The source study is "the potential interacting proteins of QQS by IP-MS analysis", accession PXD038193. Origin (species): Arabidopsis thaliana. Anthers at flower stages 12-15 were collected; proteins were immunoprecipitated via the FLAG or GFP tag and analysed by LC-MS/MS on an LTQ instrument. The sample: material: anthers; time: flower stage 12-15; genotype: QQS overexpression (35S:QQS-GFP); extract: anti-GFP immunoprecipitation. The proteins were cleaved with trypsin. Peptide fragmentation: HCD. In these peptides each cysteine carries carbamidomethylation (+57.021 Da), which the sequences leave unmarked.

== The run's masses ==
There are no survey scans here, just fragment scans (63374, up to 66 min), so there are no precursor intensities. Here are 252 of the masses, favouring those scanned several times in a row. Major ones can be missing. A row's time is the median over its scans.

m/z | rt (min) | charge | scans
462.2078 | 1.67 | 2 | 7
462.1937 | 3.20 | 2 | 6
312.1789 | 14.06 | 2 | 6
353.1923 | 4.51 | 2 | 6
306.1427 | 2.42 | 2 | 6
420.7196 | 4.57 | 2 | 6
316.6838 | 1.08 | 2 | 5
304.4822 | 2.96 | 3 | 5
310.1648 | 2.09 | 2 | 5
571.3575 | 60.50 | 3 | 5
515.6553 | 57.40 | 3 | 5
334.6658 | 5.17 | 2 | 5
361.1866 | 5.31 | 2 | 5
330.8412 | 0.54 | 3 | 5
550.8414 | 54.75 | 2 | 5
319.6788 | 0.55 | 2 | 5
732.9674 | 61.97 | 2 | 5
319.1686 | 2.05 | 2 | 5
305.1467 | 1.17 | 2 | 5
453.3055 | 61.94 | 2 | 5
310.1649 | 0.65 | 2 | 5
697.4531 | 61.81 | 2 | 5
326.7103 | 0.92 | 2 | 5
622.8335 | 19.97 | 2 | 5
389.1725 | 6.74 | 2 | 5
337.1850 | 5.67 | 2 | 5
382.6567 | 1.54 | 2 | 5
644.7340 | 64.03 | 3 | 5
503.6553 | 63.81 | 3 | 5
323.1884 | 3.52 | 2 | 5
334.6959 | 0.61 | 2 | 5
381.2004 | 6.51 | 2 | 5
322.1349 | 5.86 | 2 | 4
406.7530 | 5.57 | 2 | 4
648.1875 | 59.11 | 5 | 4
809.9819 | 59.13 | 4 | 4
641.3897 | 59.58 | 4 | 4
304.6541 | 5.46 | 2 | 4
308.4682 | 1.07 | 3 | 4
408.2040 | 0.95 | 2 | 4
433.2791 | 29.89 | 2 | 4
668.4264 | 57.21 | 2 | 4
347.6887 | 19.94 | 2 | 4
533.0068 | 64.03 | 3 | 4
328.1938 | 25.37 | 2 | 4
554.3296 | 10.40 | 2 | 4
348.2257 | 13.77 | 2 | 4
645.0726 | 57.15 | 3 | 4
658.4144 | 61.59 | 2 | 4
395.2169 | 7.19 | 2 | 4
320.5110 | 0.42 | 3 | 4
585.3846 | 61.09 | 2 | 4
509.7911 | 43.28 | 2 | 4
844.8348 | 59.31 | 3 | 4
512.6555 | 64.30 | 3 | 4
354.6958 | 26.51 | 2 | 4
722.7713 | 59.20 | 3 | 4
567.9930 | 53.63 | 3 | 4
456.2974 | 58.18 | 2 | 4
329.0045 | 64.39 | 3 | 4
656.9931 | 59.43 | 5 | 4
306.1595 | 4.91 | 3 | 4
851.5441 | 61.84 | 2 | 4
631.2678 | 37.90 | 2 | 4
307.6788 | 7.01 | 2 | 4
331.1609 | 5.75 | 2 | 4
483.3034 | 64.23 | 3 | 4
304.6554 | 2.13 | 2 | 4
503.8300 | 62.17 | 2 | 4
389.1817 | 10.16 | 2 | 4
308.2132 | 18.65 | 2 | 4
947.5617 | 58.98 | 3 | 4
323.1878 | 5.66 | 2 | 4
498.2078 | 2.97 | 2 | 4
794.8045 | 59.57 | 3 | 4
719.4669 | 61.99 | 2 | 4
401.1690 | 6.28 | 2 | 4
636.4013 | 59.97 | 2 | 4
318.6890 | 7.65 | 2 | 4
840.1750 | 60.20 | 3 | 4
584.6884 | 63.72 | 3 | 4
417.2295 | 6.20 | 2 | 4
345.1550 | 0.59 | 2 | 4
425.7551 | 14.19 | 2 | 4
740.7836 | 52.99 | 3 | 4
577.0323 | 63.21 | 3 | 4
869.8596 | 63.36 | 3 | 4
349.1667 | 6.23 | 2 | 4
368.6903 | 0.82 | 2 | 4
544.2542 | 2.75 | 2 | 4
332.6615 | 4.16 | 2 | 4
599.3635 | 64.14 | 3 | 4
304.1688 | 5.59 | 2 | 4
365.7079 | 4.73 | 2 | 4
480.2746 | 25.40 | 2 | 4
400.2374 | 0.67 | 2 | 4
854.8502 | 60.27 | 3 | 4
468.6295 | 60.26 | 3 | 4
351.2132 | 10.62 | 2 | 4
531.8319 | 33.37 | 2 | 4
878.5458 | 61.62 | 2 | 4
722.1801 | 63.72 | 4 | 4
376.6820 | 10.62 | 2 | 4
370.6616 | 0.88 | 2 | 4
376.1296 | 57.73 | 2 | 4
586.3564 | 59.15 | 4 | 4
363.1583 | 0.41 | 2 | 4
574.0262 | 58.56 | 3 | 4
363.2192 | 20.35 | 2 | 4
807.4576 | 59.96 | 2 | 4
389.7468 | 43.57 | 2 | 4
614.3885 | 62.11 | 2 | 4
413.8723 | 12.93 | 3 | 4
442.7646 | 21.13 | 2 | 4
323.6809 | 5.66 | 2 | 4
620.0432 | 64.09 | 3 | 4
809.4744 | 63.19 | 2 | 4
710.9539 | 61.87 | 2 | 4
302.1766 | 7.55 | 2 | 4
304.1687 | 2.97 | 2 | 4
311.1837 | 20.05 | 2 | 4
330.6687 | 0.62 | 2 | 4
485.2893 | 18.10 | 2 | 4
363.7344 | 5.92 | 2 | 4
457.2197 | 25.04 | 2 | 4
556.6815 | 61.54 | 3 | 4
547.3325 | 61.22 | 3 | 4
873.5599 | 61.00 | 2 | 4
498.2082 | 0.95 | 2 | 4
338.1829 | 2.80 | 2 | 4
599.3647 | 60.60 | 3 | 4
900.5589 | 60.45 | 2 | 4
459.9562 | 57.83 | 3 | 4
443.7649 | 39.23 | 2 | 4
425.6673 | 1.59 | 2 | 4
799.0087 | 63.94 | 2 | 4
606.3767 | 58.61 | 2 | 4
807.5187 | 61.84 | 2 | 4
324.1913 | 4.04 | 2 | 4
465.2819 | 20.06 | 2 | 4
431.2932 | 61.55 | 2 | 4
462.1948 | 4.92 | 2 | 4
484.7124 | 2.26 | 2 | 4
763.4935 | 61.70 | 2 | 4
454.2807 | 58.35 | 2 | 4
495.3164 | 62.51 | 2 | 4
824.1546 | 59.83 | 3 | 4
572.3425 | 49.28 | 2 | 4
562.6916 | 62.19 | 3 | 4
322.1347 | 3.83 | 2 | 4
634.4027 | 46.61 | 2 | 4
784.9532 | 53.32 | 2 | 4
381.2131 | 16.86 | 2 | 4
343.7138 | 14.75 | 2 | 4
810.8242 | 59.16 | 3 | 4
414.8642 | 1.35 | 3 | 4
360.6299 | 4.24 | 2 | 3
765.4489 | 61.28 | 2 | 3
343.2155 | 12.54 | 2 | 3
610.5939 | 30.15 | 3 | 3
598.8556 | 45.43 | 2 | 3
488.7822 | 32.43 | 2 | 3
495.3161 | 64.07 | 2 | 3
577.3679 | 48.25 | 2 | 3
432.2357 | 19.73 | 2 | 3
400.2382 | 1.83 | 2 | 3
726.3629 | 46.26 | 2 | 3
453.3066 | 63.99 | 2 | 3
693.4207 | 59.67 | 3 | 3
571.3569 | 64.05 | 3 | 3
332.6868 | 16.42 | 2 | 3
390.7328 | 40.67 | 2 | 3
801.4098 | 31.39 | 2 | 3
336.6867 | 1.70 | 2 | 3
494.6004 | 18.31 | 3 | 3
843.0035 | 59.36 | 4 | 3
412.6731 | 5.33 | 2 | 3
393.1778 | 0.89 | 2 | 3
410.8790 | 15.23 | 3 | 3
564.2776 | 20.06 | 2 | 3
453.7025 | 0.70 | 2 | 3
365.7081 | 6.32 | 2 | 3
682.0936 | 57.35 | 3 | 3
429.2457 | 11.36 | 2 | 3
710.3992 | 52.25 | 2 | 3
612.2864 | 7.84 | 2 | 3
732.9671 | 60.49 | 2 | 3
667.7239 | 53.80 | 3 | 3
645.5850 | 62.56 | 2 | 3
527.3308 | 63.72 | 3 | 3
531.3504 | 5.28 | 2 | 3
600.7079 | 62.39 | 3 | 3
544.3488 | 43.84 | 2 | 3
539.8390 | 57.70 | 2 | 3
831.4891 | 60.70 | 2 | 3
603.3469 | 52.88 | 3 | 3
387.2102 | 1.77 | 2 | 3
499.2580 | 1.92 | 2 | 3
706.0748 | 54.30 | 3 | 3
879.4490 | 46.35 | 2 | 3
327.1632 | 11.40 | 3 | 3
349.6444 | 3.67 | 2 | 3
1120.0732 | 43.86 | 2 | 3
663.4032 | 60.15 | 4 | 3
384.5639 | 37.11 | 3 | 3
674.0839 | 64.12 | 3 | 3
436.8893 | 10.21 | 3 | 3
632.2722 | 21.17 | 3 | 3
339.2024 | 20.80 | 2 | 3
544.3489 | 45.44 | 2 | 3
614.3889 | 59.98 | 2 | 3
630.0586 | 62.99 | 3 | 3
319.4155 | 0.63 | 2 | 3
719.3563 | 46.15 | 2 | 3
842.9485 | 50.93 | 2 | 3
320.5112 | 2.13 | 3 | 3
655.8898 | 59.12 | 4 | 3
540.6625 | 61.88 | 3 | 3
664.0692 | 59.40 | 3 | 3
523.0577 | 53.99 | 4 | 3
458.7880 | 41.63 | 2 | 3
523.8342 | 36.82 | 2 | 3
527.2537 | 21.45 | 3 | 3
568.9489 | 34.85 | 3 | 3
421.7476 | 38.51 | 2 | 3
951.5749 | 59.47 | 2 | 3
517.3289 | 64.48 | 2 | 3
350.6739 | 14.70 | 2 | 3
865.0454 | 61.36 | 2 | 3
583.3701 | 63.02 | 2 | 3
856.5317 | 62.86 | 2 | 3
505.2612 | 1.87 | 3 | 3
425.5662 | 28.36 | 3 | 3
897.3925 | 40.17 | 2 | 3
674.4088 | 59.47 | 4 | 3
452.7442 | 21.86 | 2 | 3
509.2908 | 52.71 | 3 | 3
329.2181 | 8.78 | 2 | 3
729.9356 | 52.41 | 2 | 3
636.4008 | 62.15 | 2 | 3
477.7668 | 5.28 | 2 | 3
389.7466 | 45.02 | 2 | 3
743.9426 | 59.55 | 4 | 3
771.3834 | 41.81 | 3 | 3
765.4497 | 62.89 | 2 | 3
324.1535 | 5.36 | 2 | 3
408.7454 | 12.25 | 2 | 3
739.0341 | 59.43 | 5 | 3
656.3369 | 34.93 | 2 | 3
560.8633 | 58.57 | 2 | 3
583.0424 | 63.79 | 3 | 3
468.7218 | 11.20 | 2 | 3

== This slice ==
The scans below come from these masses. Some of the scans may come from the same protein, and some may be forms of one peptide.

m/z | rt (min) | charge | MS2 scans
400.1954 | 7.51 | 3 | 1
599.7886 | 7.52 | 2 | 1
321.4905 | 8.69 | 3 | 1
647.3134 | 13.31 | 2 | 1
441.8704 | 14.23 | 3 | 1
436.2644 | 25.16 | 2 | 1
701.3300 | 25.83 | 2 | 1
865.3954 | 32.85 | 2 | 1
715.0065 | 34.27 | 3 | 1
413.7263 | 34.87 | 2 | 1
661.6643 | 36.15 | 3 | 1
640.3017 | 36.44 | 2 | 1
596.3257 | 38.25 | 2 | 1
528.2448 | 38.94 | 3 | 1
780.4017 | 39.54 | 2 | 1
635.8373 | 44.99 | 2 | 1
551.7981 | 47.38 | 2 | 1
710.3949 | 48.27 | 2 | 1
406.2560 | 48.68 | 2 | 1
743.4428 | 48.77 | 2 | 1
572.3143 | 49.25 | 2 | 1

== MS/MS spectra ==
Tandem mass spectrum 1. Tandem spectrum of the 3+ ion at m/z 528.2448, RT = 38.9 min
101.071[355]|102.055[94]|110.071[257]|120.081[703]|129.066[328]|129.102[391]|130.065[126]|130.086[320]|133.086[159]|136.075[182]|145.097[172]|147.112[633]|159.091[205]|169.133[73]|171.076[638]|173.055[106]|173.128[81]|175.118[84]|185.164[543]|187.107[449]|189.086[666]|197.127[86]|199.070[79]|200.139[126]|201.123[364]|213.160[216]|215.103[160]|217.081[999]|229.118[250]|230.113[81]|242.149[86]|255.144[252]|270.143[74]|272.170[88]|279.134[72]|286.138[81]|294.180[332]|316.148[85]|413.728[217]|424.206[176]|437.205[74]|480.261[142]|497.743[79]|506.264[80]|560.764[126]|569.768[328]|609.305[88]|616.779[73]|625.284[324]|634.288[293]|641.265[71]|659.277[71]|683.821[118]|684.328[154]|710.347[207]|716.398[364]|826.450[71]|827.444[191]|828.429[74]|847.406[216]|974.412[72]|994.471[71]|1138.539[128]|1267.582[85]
Candidates:
1. TDVEGSFHTEWFK | 99%
Peaks accounted for:
* 147.11 = y1
* 294.18 = y2
* 480.26 = y3
* 609.31 = y4
* 710.35 = y5
* 847.41 = y6
* 424.21 = y6^2
* 994.47 = y7
* 497.74 = y7^2
* 1138.54 = y9
* 569.77 = y9^2
* 1267.58 = y10
* 634.29 = y10^2
* 683.82 = y11^2
* 217.08 = b2
* 316.15 = b3
* 974.41 = b9
* 129.10 = y1-H2O
* 130.09 = y1-NH3
* 560.76 = y9-H2O^2
* 625.28 = y10-H2O^2
* 199.07 = b2-H2O
* 189.09 = a2
* 187.11 = internal DV-CO
* 201.12 = internal VE-CO
* 215.10 = internal DV
* 229.12 = internal VE
* 286.14 = internal VEG
* 102.06 = Imm-E
* 110.07 = Imm-H
* 120.08 = Imm-F
* 159.09 = Imm-W
* 684.33 = y11^2 iso1

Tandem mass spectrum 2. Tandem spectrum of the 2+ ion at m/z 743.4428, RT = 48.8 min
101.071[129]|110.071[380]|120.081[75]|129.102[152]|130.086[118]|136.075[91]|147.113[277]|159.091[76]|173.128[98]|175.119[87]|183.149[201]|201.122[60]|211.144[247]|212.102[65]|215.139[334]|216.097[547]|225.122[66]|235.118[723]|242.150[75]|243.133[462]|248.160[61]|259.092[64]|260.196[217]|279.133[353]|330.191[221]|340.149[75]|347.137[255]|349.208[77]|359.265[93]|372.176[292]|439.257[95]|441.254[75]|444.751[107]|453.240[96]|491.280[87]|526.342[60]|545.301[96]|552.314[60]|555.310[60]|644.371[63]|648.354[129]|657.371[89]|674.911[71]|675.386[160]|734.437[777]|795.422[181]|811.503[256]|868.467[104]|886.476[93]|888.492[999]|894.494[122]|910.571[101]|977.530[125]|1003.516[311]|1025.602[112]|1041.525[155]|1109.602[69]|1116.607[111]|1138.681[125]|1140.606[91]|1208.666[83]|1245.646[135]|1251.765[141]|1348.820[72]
Candidates:
1. HPLIDVPNLQVIK | 99%
Peaks accounted for:
* 147.11 = y1
* 260.20 = y2
* 359.27 = y3
* 811.50 = y7
* 910.57 = y8
* 1025.60 = y9
* 1138.68 = y10
* 1251.77 = y11
* 1348.82 = y12
* 674.91 = y12^2
* 235.12 = b2
* 675.39 = b6
* 886.48 = b8
* 129.10 = y1-H2O
* 130.09 = y1-NH3
* 330.19 = b3-H2O
* 657.37 = b6-H2O
* 868.47 = b8-H2O
* 491.28 = b9-H2O^2
* 1109.60 = b10-H2O
* 555.31 = b10-H2O^2
* 1208.67 = b11-H2O
* 734.44 = prec-H2O^2
* 439.26 = internal PLID
* 552.31 = internal PNLQV
* 101.07 = Imm-Q
* 110.07 = Imm-H
Probably co-isolated: LEELDPFVEQIR [z=2] - y1 175.12, b2 243.13, b3 372.18, y4 545.30, y5 644.37, y7 888.49, y8 1003.52, y9 1116.61, y10 1245.65

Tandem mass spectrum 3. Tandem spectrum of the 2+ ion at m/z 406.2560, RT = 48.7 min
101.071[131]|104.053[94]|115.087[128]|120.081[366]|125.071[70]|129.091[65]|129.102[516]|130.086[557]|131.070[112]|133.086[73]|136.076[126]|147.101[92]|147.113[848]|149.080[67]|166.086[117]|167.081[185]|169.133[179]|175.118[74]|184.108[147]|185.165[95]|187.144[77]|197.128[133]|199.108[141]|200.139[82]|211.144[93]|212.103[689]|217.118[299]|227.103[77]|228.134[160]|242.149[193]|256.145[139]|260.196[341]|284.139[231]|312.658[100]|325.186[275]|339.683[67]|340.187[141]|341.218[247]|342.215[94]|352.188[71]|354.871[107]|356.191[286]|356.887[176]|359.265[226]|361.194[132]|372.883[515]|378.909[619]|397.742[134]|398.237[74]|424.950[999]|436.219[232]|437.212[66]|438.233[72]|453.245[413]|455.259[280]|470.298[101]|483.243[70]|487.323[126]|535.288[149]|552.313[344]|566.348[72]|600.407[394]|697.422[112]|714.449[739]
Against scan 2, this peptide measures about 674.37 Da lighter. The peaks in common include that scan's y1, y2 and y3. Shifted by that mass: scan 2's b8 to 212.10 (b2 here).
Candidates:
1. PNLQVIK | 98%
Peaks accounted for:
* 147.11 = y1
* 260.20 = y2
* 359.27 = y3
* 487.32 = y4
* 600.41 = y5
* 714.45 = y6
* 212.10 = b2
* 325.19 = b3
* 453.25 = b4
* 552.31 = b5
* 129.10 = y1-H2O
* 130.09 = y1-NH3
* 470.30 = y4-NH3
* 697.42 = y6-NH3
* 436.22 = b4-NH3
* 535.29 = b5-NH3
* 184.11 = a2
* 397.74 = prec-NH3^2
* 200.14 = internal NL-CO
* 228.13 = internal NL
* 242.15 = internal LQ
* 341.22 = internal LQV
* 356.19 = internal NLQ
* 455.26 = internal NLQV
* 101.07 = Imm-Q

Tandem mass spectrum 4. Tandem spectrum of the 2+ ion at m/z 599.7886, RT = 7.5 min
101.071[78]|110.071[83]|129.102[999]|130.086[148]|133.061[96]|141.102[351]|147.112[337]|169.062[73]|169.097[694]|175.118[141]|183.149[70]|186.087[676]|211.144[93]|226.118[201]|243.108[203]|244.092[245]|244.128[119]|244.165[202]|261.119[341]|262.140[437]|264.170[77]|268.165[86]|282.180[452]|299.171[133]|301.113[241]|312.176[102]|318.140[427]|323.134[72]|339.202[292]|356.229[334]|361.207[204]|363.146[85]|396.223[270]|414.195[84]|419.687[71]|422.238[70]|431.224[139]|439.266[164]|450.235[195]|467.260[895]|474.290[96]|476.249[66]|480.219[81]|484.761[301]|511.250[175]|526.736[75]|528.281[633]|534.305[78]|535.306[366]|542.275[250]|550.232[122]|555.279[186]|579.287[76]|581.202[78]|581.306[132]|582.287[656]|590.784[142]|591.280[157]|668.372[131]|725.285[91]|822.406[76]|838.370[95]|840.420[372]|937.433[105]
Candidates:
1. DDKGDGHLVDK | 99%
Peaks accounted for:
* 147.11 = y1
* 262.14 = y2
* 361.21 = y3
* 474.29 = y4
* 668.37 = y6
* 840.42 = y8
* 484.76 = y9^2
* 542.28 = y10^2
* 725.29 = b7
* 363.15 = b7^2
* 838.37 = b8
* 419.69 = b8^2
* 937.43 = b9
* 526.74 = b10^2
* 129.10 = y1-H2O
* 130.09 = y1-NH3
* 244.13 = y2-H2O
* 822.41 = y8-H2O
* 476.25 = y9-NH3^2
* 590.78 = prec-H2O^2
* 591.28 = prec-NH3^2
* 110.07 = Imm-H

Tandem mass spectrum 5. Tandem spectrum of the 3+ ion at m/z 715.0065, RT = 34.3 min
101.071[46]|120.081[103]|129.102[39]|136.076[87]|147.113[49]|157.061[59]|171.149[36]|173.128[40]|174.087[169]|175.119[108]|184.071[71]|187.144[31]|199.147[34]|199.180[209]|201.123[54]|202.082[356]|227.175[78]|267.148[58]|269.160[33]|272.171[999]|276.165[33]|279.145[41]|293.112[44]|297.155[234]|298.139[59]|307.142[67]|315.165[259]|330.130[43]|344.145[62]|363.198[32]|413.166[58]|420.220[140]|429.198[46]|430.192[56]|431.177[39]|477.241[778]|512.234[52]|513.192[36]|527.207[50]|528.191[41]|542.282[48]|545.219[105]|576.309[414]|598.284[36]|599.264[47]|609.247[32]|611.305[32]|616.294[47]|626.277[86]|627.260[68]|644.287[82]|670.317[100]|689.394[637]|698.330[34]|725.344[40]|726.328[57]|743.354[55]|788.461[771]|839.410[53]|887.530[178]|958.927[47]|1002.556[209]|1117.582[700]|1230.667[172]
Candidates:
1. LLGYNQDPHEENIEALCK | 90%
Peaks accounted for:
* 147.11 = y1
* 307.14 = y2
* 670.32 = y11^2
* 958.93 = y16^2
* 227.18 = b2
* 129.10 = y1-H2O
* 199.18 = a2
* 101.07 = Imm-Q
* 136.08 = Imm-Y

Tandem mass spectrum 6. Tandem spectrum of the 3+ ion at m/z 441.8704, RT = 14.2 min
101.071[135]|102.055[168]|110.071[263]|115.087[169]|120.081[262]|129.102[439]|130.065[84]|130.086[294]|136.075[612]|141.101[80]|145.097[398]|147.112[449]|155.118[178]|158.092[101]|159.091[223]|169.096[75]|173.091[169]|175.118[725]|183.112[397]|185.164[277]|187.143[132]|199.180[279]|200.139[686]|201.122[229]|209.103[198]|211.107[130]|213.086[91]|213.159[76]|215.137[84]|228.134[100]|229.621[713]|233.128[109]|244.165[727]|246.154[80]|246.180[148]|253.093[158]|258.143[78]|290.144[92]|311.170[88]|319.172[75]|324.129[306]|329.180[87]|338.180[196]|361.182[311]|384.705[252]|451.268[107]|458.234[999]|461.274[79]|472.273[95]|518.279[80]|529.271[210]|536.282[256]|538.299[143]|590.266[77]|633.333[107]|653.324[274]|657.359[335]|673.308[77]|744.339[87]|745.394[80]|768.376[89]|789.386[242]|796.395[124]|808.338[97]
Candidates:
1. TAETLAM(ox)DYHR | 90%
Peaks accounted for:
* 175.12 = y1
* 590.27 = y4
* 808.34 = y6
* 173.09 = b2
* 158.09 = y1-NH3
* 673.31 = y5-CH4SO
* 744.34 = y6-CH4SO
* 145.10 = a2
* 102.06 = Imm-E
* 110.07 = Imm-H
* 136.08 = Imm-Y

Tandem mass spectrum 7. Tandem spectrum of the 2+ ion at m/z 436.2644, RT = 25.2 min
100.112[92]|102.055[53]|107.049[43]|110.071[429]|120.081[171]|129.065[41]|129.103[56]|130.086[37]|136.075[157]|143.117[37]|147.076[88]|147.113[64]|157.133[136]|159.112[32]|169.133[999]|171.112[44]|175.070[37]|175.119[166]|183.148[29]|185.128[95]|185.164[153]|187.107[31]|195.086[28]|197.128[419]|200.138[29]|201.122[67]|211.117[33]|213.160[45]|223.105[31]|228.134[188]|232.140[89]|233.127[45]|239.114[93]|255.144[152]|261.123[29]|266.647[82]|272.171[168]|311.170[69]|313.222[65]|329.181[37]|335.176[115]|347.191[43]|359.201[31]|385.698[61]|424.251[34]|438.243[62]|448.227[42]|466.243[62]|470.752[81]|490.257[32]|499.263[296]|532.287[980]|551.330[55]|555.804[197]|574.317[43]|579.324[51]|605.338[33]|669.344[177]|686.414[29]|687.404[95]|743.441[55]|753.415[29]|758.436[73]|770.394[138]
Candidates:
1. LALNIAEK | 80%
Peaks accounted for:
* 147.11 = y1
* 347.19 = y3
* 574.32 = y5
* 687.40 = y6
* 758.44 = y7
* 185.13 = b2
* 129.10 = y1-H2O
* 130.09 = y1-NH3
* 329.18 = y3-H2O
* 157.13 = a2
* 102.06 = Imm-E

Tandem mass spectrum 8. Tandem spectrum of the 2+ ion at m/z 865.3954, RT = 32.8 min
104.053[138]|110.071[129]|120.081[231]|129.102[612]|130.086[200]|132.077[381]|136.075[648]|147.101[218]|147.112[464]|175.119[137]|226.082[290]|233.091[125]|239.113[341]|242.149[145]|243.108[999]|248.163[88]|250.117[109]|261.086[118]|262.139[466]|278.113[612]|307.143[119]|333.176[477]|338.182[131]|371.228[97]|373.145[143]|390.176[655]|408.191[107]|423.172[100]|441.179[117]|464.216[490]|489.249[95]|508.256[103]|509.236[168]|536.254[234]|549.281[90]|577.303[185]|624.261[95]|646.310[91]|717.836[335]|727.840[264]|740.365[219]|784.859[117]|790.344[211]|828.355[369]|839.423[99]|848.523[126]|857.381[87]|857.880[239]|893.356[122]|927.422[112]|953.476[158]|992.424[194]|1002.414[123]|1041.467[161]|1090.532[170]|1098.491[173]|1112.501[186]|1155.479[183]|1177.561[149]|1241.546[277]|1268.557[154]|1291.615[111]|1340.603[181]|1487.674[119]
Candidates:
1. NQFVEANVGFDTTCK | 99%
Peaks accounted for:
* 147.11 = y1
* 307.14 = y2
* 408.19 = y3
* 509.24 = y4
* 624.26 = y5
* 828.36 = y7
* 927.42 = y8
* 464.22 = y8^2
* 1041.47 = y9
* 1112.50 = y10
* 1241.55 = y11
* 1340.60 = y12
* 1487.67 = y13
* 243.11 = b2
* 390.18 = b3
* 489.25 = b4
* 129.10 = y1-H2O
* 130.09 = y1-NH3
* 226.08 = b2-NH3
* 373.15 = b3-NH3
* 120.08 = Imm-F

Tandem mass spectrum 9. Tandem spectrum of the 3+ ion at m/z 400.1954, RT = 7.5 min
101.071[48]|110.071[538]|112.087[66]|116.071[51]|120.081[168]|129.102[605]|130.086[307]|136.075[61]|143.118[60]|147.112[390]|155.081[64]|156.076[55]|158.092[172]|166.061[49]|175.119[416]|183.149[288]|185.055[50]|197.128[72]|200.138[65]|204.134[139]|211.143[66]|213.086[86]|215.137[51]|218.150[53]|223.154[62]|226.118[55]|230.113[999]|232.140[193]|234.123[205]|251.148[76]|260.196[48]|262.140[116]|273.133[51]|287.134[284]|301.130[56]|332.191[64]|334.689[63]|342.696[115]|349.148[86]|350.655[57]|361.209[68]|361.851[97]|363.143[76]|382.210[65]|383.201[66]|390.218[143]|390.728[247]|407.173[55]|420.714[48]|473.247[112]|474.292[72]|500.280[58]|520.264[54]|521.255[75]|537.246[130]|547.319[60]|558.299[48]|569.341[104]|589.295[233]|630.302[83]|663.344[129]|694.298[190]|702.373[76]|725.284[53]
Same neutral mass as scan 4, in a different charge state and at about the same time. Shared peaks include scan 4's b7, b7^2, y1, y2, y3 and y4.
Candidates:
1. DDKGDGHLVDK | 99%
Peaks accounted for:
* 147.11 = y1
* 262.14 = y2
* 361.21 = y3
* 474.29 = y4
* 334.69 = y6^2
* 420.71 = y8^2
* 361.85 = y10^3
* 725.28 = b7
* 363.14 = b7^2
* 129.10 = y1-H2O
* 130.09 = y1-NH3
* 383.20 = y7-H2O^2
* 110.07 = Imm-H

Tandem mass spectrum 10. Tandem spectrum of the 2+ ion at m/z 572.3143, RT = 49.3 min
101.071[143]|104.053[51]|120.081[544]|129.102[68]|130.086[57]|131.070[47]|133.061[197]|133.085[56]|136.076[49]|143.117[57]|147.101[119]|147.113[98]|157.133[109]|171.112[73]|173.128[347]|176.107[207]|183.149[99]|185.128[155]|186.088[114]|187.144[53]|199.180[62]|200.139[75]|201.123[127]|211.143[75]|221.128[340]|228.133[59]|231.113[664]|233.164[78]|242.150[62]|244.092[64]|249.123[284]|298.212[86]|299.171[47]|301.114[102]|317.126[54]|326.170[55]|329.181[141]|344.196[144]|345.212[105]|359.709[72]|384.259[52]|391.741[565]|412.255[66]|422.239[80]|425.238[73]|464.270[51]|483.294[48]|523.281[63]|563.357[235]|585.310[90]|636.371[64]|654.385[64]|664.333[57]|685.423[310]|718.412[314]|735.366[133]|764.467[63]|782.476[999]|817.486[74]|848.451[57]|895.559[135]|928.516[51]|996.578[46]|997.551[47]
Candidates:
1. IGLAGLAVMGQN | 60%
Peaks accounted for:
* 133.06 = y1
* 171.11 = b2
* 412.26 = b5
* 244.09 = y2-NH3
* 301.11 = y3-NH3
* 143.12 = a2
* 384.26 = a5
* 101.07 = Imm-Q
* 104.05 = Imm-M

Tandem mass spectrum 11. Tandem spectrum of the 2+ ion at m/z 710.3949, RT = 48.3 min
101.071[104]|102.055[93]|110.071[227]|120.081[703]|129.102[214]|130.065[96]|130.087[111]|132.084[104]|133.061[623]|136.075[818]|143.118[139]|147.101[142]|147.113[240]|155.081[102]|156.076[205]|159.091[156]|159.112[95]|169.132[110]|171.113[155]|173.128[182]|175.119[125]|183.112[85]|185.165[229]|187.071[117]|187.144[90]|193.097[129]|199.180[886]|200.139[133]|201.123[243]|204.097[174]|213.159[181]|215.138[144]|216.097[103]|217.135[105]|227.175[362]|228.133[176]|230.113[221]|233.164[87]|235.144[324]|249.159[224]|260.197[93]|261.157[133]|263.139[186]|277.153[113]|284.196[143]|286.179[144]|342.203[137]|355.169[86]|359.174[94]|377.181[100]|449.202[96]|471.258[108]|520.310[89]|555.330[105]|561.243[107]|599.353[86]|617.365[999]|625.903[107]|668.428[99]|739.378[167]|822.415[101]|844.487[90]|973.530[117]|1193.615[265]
Candidates:
1. LLGYENIPPYLK | 99%
Peaks accounted for:
* 147.11 = y1
* 260.20 = y2
* 520.31 = y4
* 617.37 = y5
* 844.49 = y7
* 973.53 = y8
* 1193.62 = y10
* 227.18 = b2
* 284.20 = b3
* 129.10 = y1-H2O
* 130.09 = y1-NH3
* 199.18 = a2
* 471.26 = internal IPPY
* 102.06 = Imm-E
* 136.08 = Imm-Y

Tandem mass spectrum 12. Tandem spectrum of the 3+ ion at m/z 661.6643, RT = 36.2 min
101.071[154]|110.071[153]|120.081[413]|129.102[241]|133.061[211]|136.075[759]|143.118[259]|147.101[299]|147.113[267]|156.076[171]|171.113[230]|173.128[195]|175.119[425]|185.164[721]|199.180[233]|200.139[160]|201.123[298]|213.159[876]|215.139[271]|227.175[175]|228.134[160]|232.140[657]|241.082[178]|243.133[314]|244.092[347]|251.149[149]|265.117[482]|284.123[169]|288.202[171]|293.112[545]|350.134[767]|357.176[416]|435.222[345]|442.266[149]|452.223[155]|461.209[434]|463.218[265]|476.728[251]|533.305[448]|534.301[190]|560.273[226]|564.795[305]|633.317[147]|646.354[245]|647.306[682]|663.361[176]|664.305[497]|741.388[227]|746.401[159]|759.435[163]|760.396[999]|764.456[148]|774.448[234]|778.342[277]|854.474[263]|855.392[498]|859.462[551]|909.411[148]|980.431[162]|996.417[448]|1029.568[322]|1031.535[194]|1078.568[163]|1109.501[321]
Candidates:
1. SQYHPELPPCLQGTTVR | 90%
Peaks accounted for:
* 175.12 = y1
* 533.31 = y5
* 774.45 = y7
* 1031.54 = y9
* 564.80 = y10^2
* 855.39 = b7
* 476.73 = b8^2
* 101.07 = Imm-Q
* 110.07 = Imm-H
* 136.08 = Imm-Y

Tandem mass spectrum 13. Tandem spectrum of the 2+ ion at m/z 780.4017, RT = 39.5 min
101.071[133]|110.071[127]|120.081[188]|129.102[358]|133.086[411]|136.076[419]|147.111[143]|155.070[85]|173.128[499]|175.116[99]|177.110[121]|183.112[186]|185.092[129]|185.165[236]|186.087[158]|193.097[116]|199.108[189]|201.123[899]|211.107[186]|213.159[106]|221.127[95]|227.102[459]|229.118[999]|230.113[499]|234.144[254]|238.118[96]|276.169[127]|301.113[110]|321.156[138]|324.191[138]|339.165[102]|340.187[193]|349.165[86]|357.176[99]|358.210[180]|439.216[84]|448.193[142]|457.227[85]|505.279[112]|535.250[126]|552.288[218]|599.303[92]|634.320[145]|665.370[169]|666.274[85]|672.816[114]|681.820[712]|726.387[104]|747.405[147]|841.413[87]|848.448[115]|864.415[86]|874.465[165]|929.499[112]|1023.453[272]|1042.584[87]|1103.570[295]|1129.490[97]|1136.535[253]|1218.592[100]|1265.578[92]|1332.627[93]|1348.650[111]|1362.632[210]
Candidates:
1. EVIDPSATIEFKPN | 99%
Peaks accounted for:
* 230.11 = y2
* 358.21 = y3
* 505.28 = y4
* 634.32 = y5
* 747.41 = y6
* 848.45 = y7
* 1103.57 = y10
* 552.29 = y10^2
* 1218.59 = y11
* 229.12 = b2
* 457.23 = b4
* 211.11 = b2-H2O
* 324.19 = b3-H2O
* 439.22 = b4-H2O
* 201.12 = a2
* 357.18 = internal PSAT
* 599.30 = internal PSATIE
* 120.08 = Imm-F

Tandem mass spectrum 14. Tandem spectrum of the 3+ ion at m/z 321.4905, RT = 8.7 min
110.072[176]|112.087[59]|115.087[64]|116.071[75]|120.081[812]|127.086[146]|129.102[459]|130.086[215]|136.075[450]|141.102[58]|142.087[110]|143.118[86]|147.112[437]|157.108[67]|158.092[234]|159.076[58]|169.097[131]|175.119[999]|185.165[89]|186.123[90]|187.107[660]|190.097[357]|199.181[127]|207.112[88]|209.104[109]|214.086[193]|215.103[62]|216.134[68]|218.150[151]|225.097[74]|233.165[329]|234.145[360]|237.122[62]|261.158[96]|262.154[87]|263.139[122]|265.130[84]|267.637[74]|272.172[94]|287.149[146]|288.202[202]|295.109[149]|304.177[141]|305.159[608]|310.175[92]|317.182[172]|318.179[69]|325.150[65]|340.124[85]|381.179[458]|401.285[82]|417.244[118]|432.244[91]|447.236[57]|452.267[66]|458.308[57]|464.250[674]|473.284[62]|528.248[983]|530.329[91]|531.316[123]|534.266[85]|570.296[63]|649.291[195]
Candidates:
1. DVVDSHYK | 99%
Peaks accounted for:
* 147.11 = y1
* 310.18 = y2
* 447.24 = y3
* 534.27 = y4
* 267.64 = y4^2
* 649.29 = y5
* 325.15 = y5^2
* 215.10 = b2
* 129.10 = y1-H2O
* 130.09 = y1-NH3
* 187.11 = a2
* 110.07 = Imm-H
* 136.08 = Imm-Y

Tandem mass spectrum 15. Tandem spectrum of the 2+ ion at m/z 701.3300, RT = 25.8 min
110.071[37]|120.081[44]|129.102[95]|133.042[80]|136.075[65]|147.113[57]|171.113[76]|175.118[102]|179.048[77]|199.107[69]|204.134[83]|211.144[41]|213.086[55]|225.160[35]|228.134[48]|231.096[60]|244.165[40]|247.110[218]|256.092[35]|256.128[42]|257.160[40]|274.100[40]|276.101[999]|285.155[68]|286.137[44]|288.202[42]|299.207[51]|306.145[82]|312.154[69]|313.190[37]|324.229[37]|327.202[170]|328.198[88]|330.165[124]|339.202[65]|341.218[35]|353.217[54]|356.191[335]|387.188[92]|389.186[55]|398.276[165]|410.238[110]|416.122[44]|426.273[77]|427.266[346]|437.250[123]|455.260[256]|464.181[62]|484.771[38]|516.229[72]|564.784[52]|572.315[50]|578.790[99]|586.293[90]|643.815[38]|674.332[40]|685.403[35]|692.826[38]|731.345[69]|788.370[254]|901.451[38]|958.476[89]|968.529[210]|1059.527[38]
Candidates:
1. EDPTGLGGPLCER picked at isotope +1 | 90%
Peaks accounted for:
* 175.12 = y1
* 674.33 = y5
* 731.35 = y6
* 788.37 = y7
* 901.45 = y8
* 958.48 = y9
* 1059.53 = y10
* 578.79 = y11^2
* 133.04 = Imm-C(cam)

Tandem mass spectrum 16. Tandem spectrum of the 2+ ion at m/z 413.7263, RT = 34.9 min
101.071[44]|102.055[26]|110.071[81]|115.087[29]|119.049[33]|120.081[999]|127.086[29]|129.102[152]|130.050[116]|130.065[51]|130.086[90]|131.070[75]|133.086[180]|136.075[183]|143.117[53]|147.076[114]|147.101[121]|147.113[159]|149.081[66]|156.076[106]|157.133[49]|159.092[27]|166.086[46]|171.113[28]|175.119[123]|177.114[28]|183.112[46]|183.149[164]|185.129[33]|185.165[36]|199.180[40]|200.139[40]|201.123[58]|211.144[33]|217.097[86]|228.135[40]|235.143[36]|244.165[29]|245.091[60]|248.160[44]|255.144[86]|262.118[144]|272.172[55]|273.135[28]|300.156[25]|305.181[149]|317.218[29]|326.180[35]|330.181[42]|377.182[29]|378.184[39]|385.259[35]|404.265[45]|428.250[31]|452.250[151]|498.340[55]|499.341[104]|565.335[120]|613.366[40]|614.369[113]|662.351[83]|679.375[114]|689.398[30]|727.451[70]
Candidates:
1. FNIFGTK | 99%
Peaks accounted for:
* 147.11 = y1
* 248.16 = y2
* 305.18 = y3
* 452.25 = y4
* 565.34 = y5
* 679.38 = y6
* 262.12 = b2
* 129.10 = y1-H2O
* 130.09 = y1-NH3
* 662.35 = y6-NH3
* 245.09 = b2-NH3
* 120.08 = Imm-F

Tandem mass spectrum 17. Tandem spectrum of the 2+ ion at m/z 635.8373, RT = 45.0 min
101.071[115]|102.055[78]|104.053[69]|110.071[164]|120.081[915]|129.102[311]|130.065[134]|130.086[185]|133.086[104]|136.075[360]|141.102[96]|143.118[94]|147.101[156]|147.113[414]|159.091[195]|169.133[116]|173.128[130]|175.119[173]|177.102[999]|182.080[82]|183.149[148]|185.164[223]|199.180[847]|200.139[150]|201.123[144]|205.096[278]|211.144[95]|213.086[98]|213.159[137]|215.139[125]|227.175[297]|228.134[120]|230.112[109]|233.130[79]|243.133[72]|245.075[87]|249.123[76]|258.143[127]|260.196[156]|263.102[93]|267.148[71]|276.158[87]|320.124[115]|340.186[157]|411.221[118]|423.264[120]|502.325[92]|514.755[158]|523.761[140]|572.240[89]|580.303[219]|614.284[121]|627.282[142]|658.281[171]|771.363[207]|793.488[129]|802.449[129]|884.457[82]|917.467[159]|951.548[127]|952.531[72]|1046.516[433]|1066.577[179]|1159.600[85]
Candidates:
1. GFDGTSGLLYLK | 99%
Peaks accounted for:
* 147.11 = y1
* 260.20 = y2
* 423.26 = y3
* 793.49 = y7
* 951.55 = y9
* 1066.58 = y10
* 205.10 = b2
* 320.12 = b3
* 129.10 = y1-H2O
* 130.09 = y1-NH3
* 177.10 = a2
* 258.14 = internal SGL
* 120.08 = Imm-F
* 136.08 = Imm-Y

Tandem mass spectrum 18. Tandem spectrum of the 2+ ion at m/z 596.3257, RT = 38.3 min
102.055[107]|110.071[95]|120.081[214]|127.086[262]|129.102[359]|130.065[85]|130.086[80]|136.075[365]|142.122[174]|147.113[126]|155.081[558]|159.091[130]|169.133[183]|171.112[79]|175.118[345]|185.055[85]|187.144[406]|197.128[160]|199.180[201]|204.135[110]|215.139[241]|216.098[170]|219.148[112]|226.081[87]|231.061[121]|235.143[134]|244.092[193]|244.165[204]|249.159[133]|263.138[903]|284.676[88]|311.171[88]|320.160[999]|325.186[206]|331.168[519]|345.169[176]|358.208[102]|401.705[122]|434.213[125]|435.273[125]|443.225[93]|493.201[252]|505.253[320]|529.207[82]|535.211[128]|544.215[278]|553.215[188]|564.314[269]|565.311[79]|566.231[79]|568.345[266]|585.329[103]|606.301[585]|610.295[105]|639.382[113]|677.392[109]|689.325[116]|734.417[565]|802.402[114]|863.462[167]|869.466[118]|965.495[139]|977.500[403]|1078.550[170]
Candidates:
1. LTNEGIEFLR | 90%
Peaks accounted for:
* 175.12 = y1
* 435.27 = y3
* 564.31 = y4
* 677.39 = y5
* 734.42 = y6
* 863.46 = y7
* 977.50 = y8
* 1078.55 = y9
* 215.14 = b2
* 197.13 = b2-H2O
* 311.17 = b3-H2O
* 187.14 = a2
* 102.06 = Imm-E
* 120.08 = Imm-F

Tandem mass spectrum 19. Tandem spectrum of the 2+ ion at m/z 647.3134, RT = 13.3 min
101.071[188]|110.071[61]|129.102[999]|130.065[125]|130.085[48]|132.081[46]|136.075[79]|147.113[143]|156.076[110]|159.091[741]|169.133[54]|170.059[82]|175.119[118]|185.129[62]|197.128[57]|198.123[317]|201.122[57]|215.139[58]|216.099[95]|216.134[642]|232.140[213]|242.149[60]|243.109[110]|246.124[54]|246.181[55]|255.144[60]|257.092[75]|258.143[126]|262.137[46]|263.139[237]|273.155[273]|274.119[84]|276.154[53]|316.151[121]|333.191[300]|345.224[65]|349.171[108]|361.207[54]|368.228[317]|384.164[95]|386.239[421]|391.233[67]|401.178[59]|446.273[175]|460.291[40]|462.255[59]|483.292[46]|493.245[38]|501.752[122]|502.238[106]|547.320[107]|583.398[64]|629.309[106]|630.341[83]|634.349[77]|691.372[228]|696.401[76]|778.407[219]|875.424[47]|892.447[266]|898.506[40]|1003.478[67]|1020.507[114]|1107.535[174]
Candidates:
1. WSQNSGSTTIGR | 99%
Peaks accounted for:
* 175.12 = y1
* 232.14 = y2
* 345.22 = y3
* 446.27 = y4
* 547.32 = y5
* 634.35 = y6
* 691.37 = y7
* 778.41 = y8
* 892.45 = y9
* 1020.51 = y10
* 1107.54 = y11
* 274.12 = b2
* 875.42 = y9-NH3
* 1003.48 = y10-NH3
* 501.75 = y10-H2O^2
* 502.24 = y10-NH3^2
* 384.16 = b3-H2O
* 246.12 = a2
* 101.07 = Imm-Q
* 159.09 = Imm-W

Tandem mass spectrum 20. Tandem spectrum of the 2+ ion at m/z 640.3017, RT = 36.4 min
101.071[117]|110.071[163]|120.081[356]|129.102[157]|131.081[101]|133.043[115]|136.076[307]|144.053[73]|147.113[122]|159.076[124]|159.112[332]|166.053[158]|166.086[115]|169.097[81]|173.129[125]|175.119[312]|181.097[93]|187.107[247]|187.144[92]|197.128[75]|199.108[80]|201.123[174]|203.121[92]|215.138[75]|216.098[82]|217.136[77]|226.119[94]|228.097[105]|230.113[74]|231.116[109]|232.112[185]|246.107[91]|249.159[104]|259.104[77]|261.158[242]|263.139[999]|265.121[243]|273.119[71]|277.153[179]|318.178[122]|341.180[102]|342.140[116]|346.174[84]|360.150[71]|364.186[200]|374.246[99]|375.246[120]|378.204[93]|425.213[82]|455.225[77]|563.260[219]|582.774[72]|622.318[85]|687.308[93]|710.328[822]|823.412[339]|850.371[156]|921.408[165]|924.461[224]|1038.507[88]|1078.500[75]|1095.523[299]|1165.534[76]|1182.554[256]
Candidates:
1. SASLAYFDSYR | 95%
Peaks accounted for:
* 175.12 = y1
* 425.21 = y3
* 687.31 = y5
* 850.37 = y6
* 921.41 = y7
* 159.08 = b2
* 246.11 = b3
* 228.10 = b3-H2O
* 341.18 = b4-H2O
* 131.08 = a2
* 120.08 = Imm-F
* 136.08 = Imm-Y

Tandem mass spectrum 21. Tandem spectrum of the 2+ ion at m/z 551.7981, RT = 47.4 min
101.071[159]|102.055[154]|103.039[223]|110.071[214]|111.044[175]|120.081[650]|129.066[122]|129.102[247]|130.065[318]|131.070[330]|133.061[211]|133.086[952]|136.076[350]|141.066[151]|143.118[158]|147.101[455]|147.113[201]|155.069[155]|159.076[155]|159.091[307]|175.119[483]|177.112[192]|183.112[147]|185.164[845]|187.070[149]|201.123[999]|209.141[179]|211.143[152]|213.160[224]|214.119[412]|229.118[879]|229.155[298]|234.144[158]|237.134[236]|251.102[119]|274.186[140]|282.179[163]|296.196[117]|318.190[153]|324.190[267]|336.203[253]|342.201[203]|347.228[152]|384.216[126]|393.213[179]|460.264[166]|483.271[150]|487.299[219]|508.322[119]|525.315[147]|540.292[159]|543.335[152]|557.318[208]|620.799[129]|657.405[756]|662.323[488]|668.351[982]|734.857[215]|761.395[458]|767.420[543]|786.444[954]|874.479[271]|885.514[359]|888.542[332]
Candidates:
1. DLLVSDVWR | 98%
Peaks accounted for:
* 175.12 = y1
* 460.26 = y3
* 662.32 = y5
* 761.40 = y6
* 874.48 = y7
* 229.12 = b2
* 342.20 = b3
* 324.19 = b3-H2O
* 201.12 = a2
* 159.09 = Imm-W

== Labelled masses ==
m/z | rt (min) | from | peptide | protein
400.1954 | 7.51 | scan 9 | DDKGDGHLVDK | PGD2
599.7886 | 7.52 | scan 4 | DDKGDGHLVDK | PGD2
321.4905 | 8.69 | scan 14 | DVVDSHYK | GLN1-1
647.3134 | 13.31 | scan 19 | WSQNSGSTTIGR | PFP-ALPHA2
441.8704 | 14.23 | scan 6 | TAETLAM(ox)DYHR | UXS1
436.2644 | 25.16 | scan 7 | LALNIAEK (uncertain) | PGD2 (or a close relative), if the peptide is right
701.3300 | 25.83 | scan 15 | EDPTGLGGPLCER picked at isotope +1 | NUP205
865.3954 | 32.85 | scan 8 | NQFVEANVGFDTTCK | PFP-ALPHA2
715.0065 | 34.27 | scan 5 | LLGYNQDPHEENIEALCK | EIF4G
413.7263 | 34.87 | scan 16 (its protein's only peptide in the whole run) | FNIFGTK | Dentin sialophosphoprotein-like protein (Q9M1S4) (rests on one peptide)
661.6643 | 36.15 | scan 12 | SQYHPELPPCLQGTTVR | PFP-ALPHA2
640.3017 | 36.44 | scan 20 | SASLAYFDSYR | PGD2
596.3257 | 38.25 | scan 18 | LTNEGIEFLR | RPS10A (or a close relative)
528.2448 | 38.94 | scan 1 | TDVEGSFHTEWFK | PGD2
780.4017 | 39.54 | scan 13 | EVIDPSATIEFKPN | UXS1
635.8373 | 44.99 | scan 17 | GFDGTSGLLYLK | At1g06620
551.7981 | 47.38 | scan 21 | DLLVSDVWR | NUP205
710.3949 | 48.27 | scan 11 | LLGYENIPPYLK | NUP205
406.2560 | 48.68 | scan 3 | PNLQVIK | RPS10A (or a close relative)
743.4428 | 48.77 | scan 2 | HPLIDVPNLQVIK | RPS10A (or a close relative)
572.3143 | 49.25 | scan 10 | IGLAGLAVMGQN (uncertain) | PGD2 (or a close relative), if the peptide is right

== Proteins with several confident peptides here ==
- Scans 1, 4, 9 and 20: 3 peptides of 6-phosphogluconate dehydrogenase, decarboxylating 2 (PGD2, Q9FWA3). These scans cover residues 248-258, 433-443 and 467-479 of its 486 residues. Scans 7 and 10 may belong here too.
- Scans 2, 3 and 18: 3 peptides of Small ribosomal subunit protein eS10z (RPS10A, Q9SW09). These scans cover residues 32-44 and 68-77 of its 177 residues. Each could also come from a close relative.
- Scans 6 and 13: 2 peptides of UDP-glucuronic acid decarboxylase 1 (UXS1, Q8VZC0). These scans cover residues 268-278 and 371-384 of its 435 residues.
- Scans 8, 12 and 19: 3 peptides of Pyrophosphate--fructose 6-phosphate 1-phosphotransferase subunit alpha 2 (PFP-ALPHA2, Q9C9K3). These scans cover residues 19-35, 225-239 and 493-504 of its 617 residues.
- Scans 11, 15 and 21: 3 peptides of Nuclear pore complex protein NUP205 (NUP205, F4KBW6). These scans cover residues 181-193, 578-589 and 795-803 of its 1838 residues.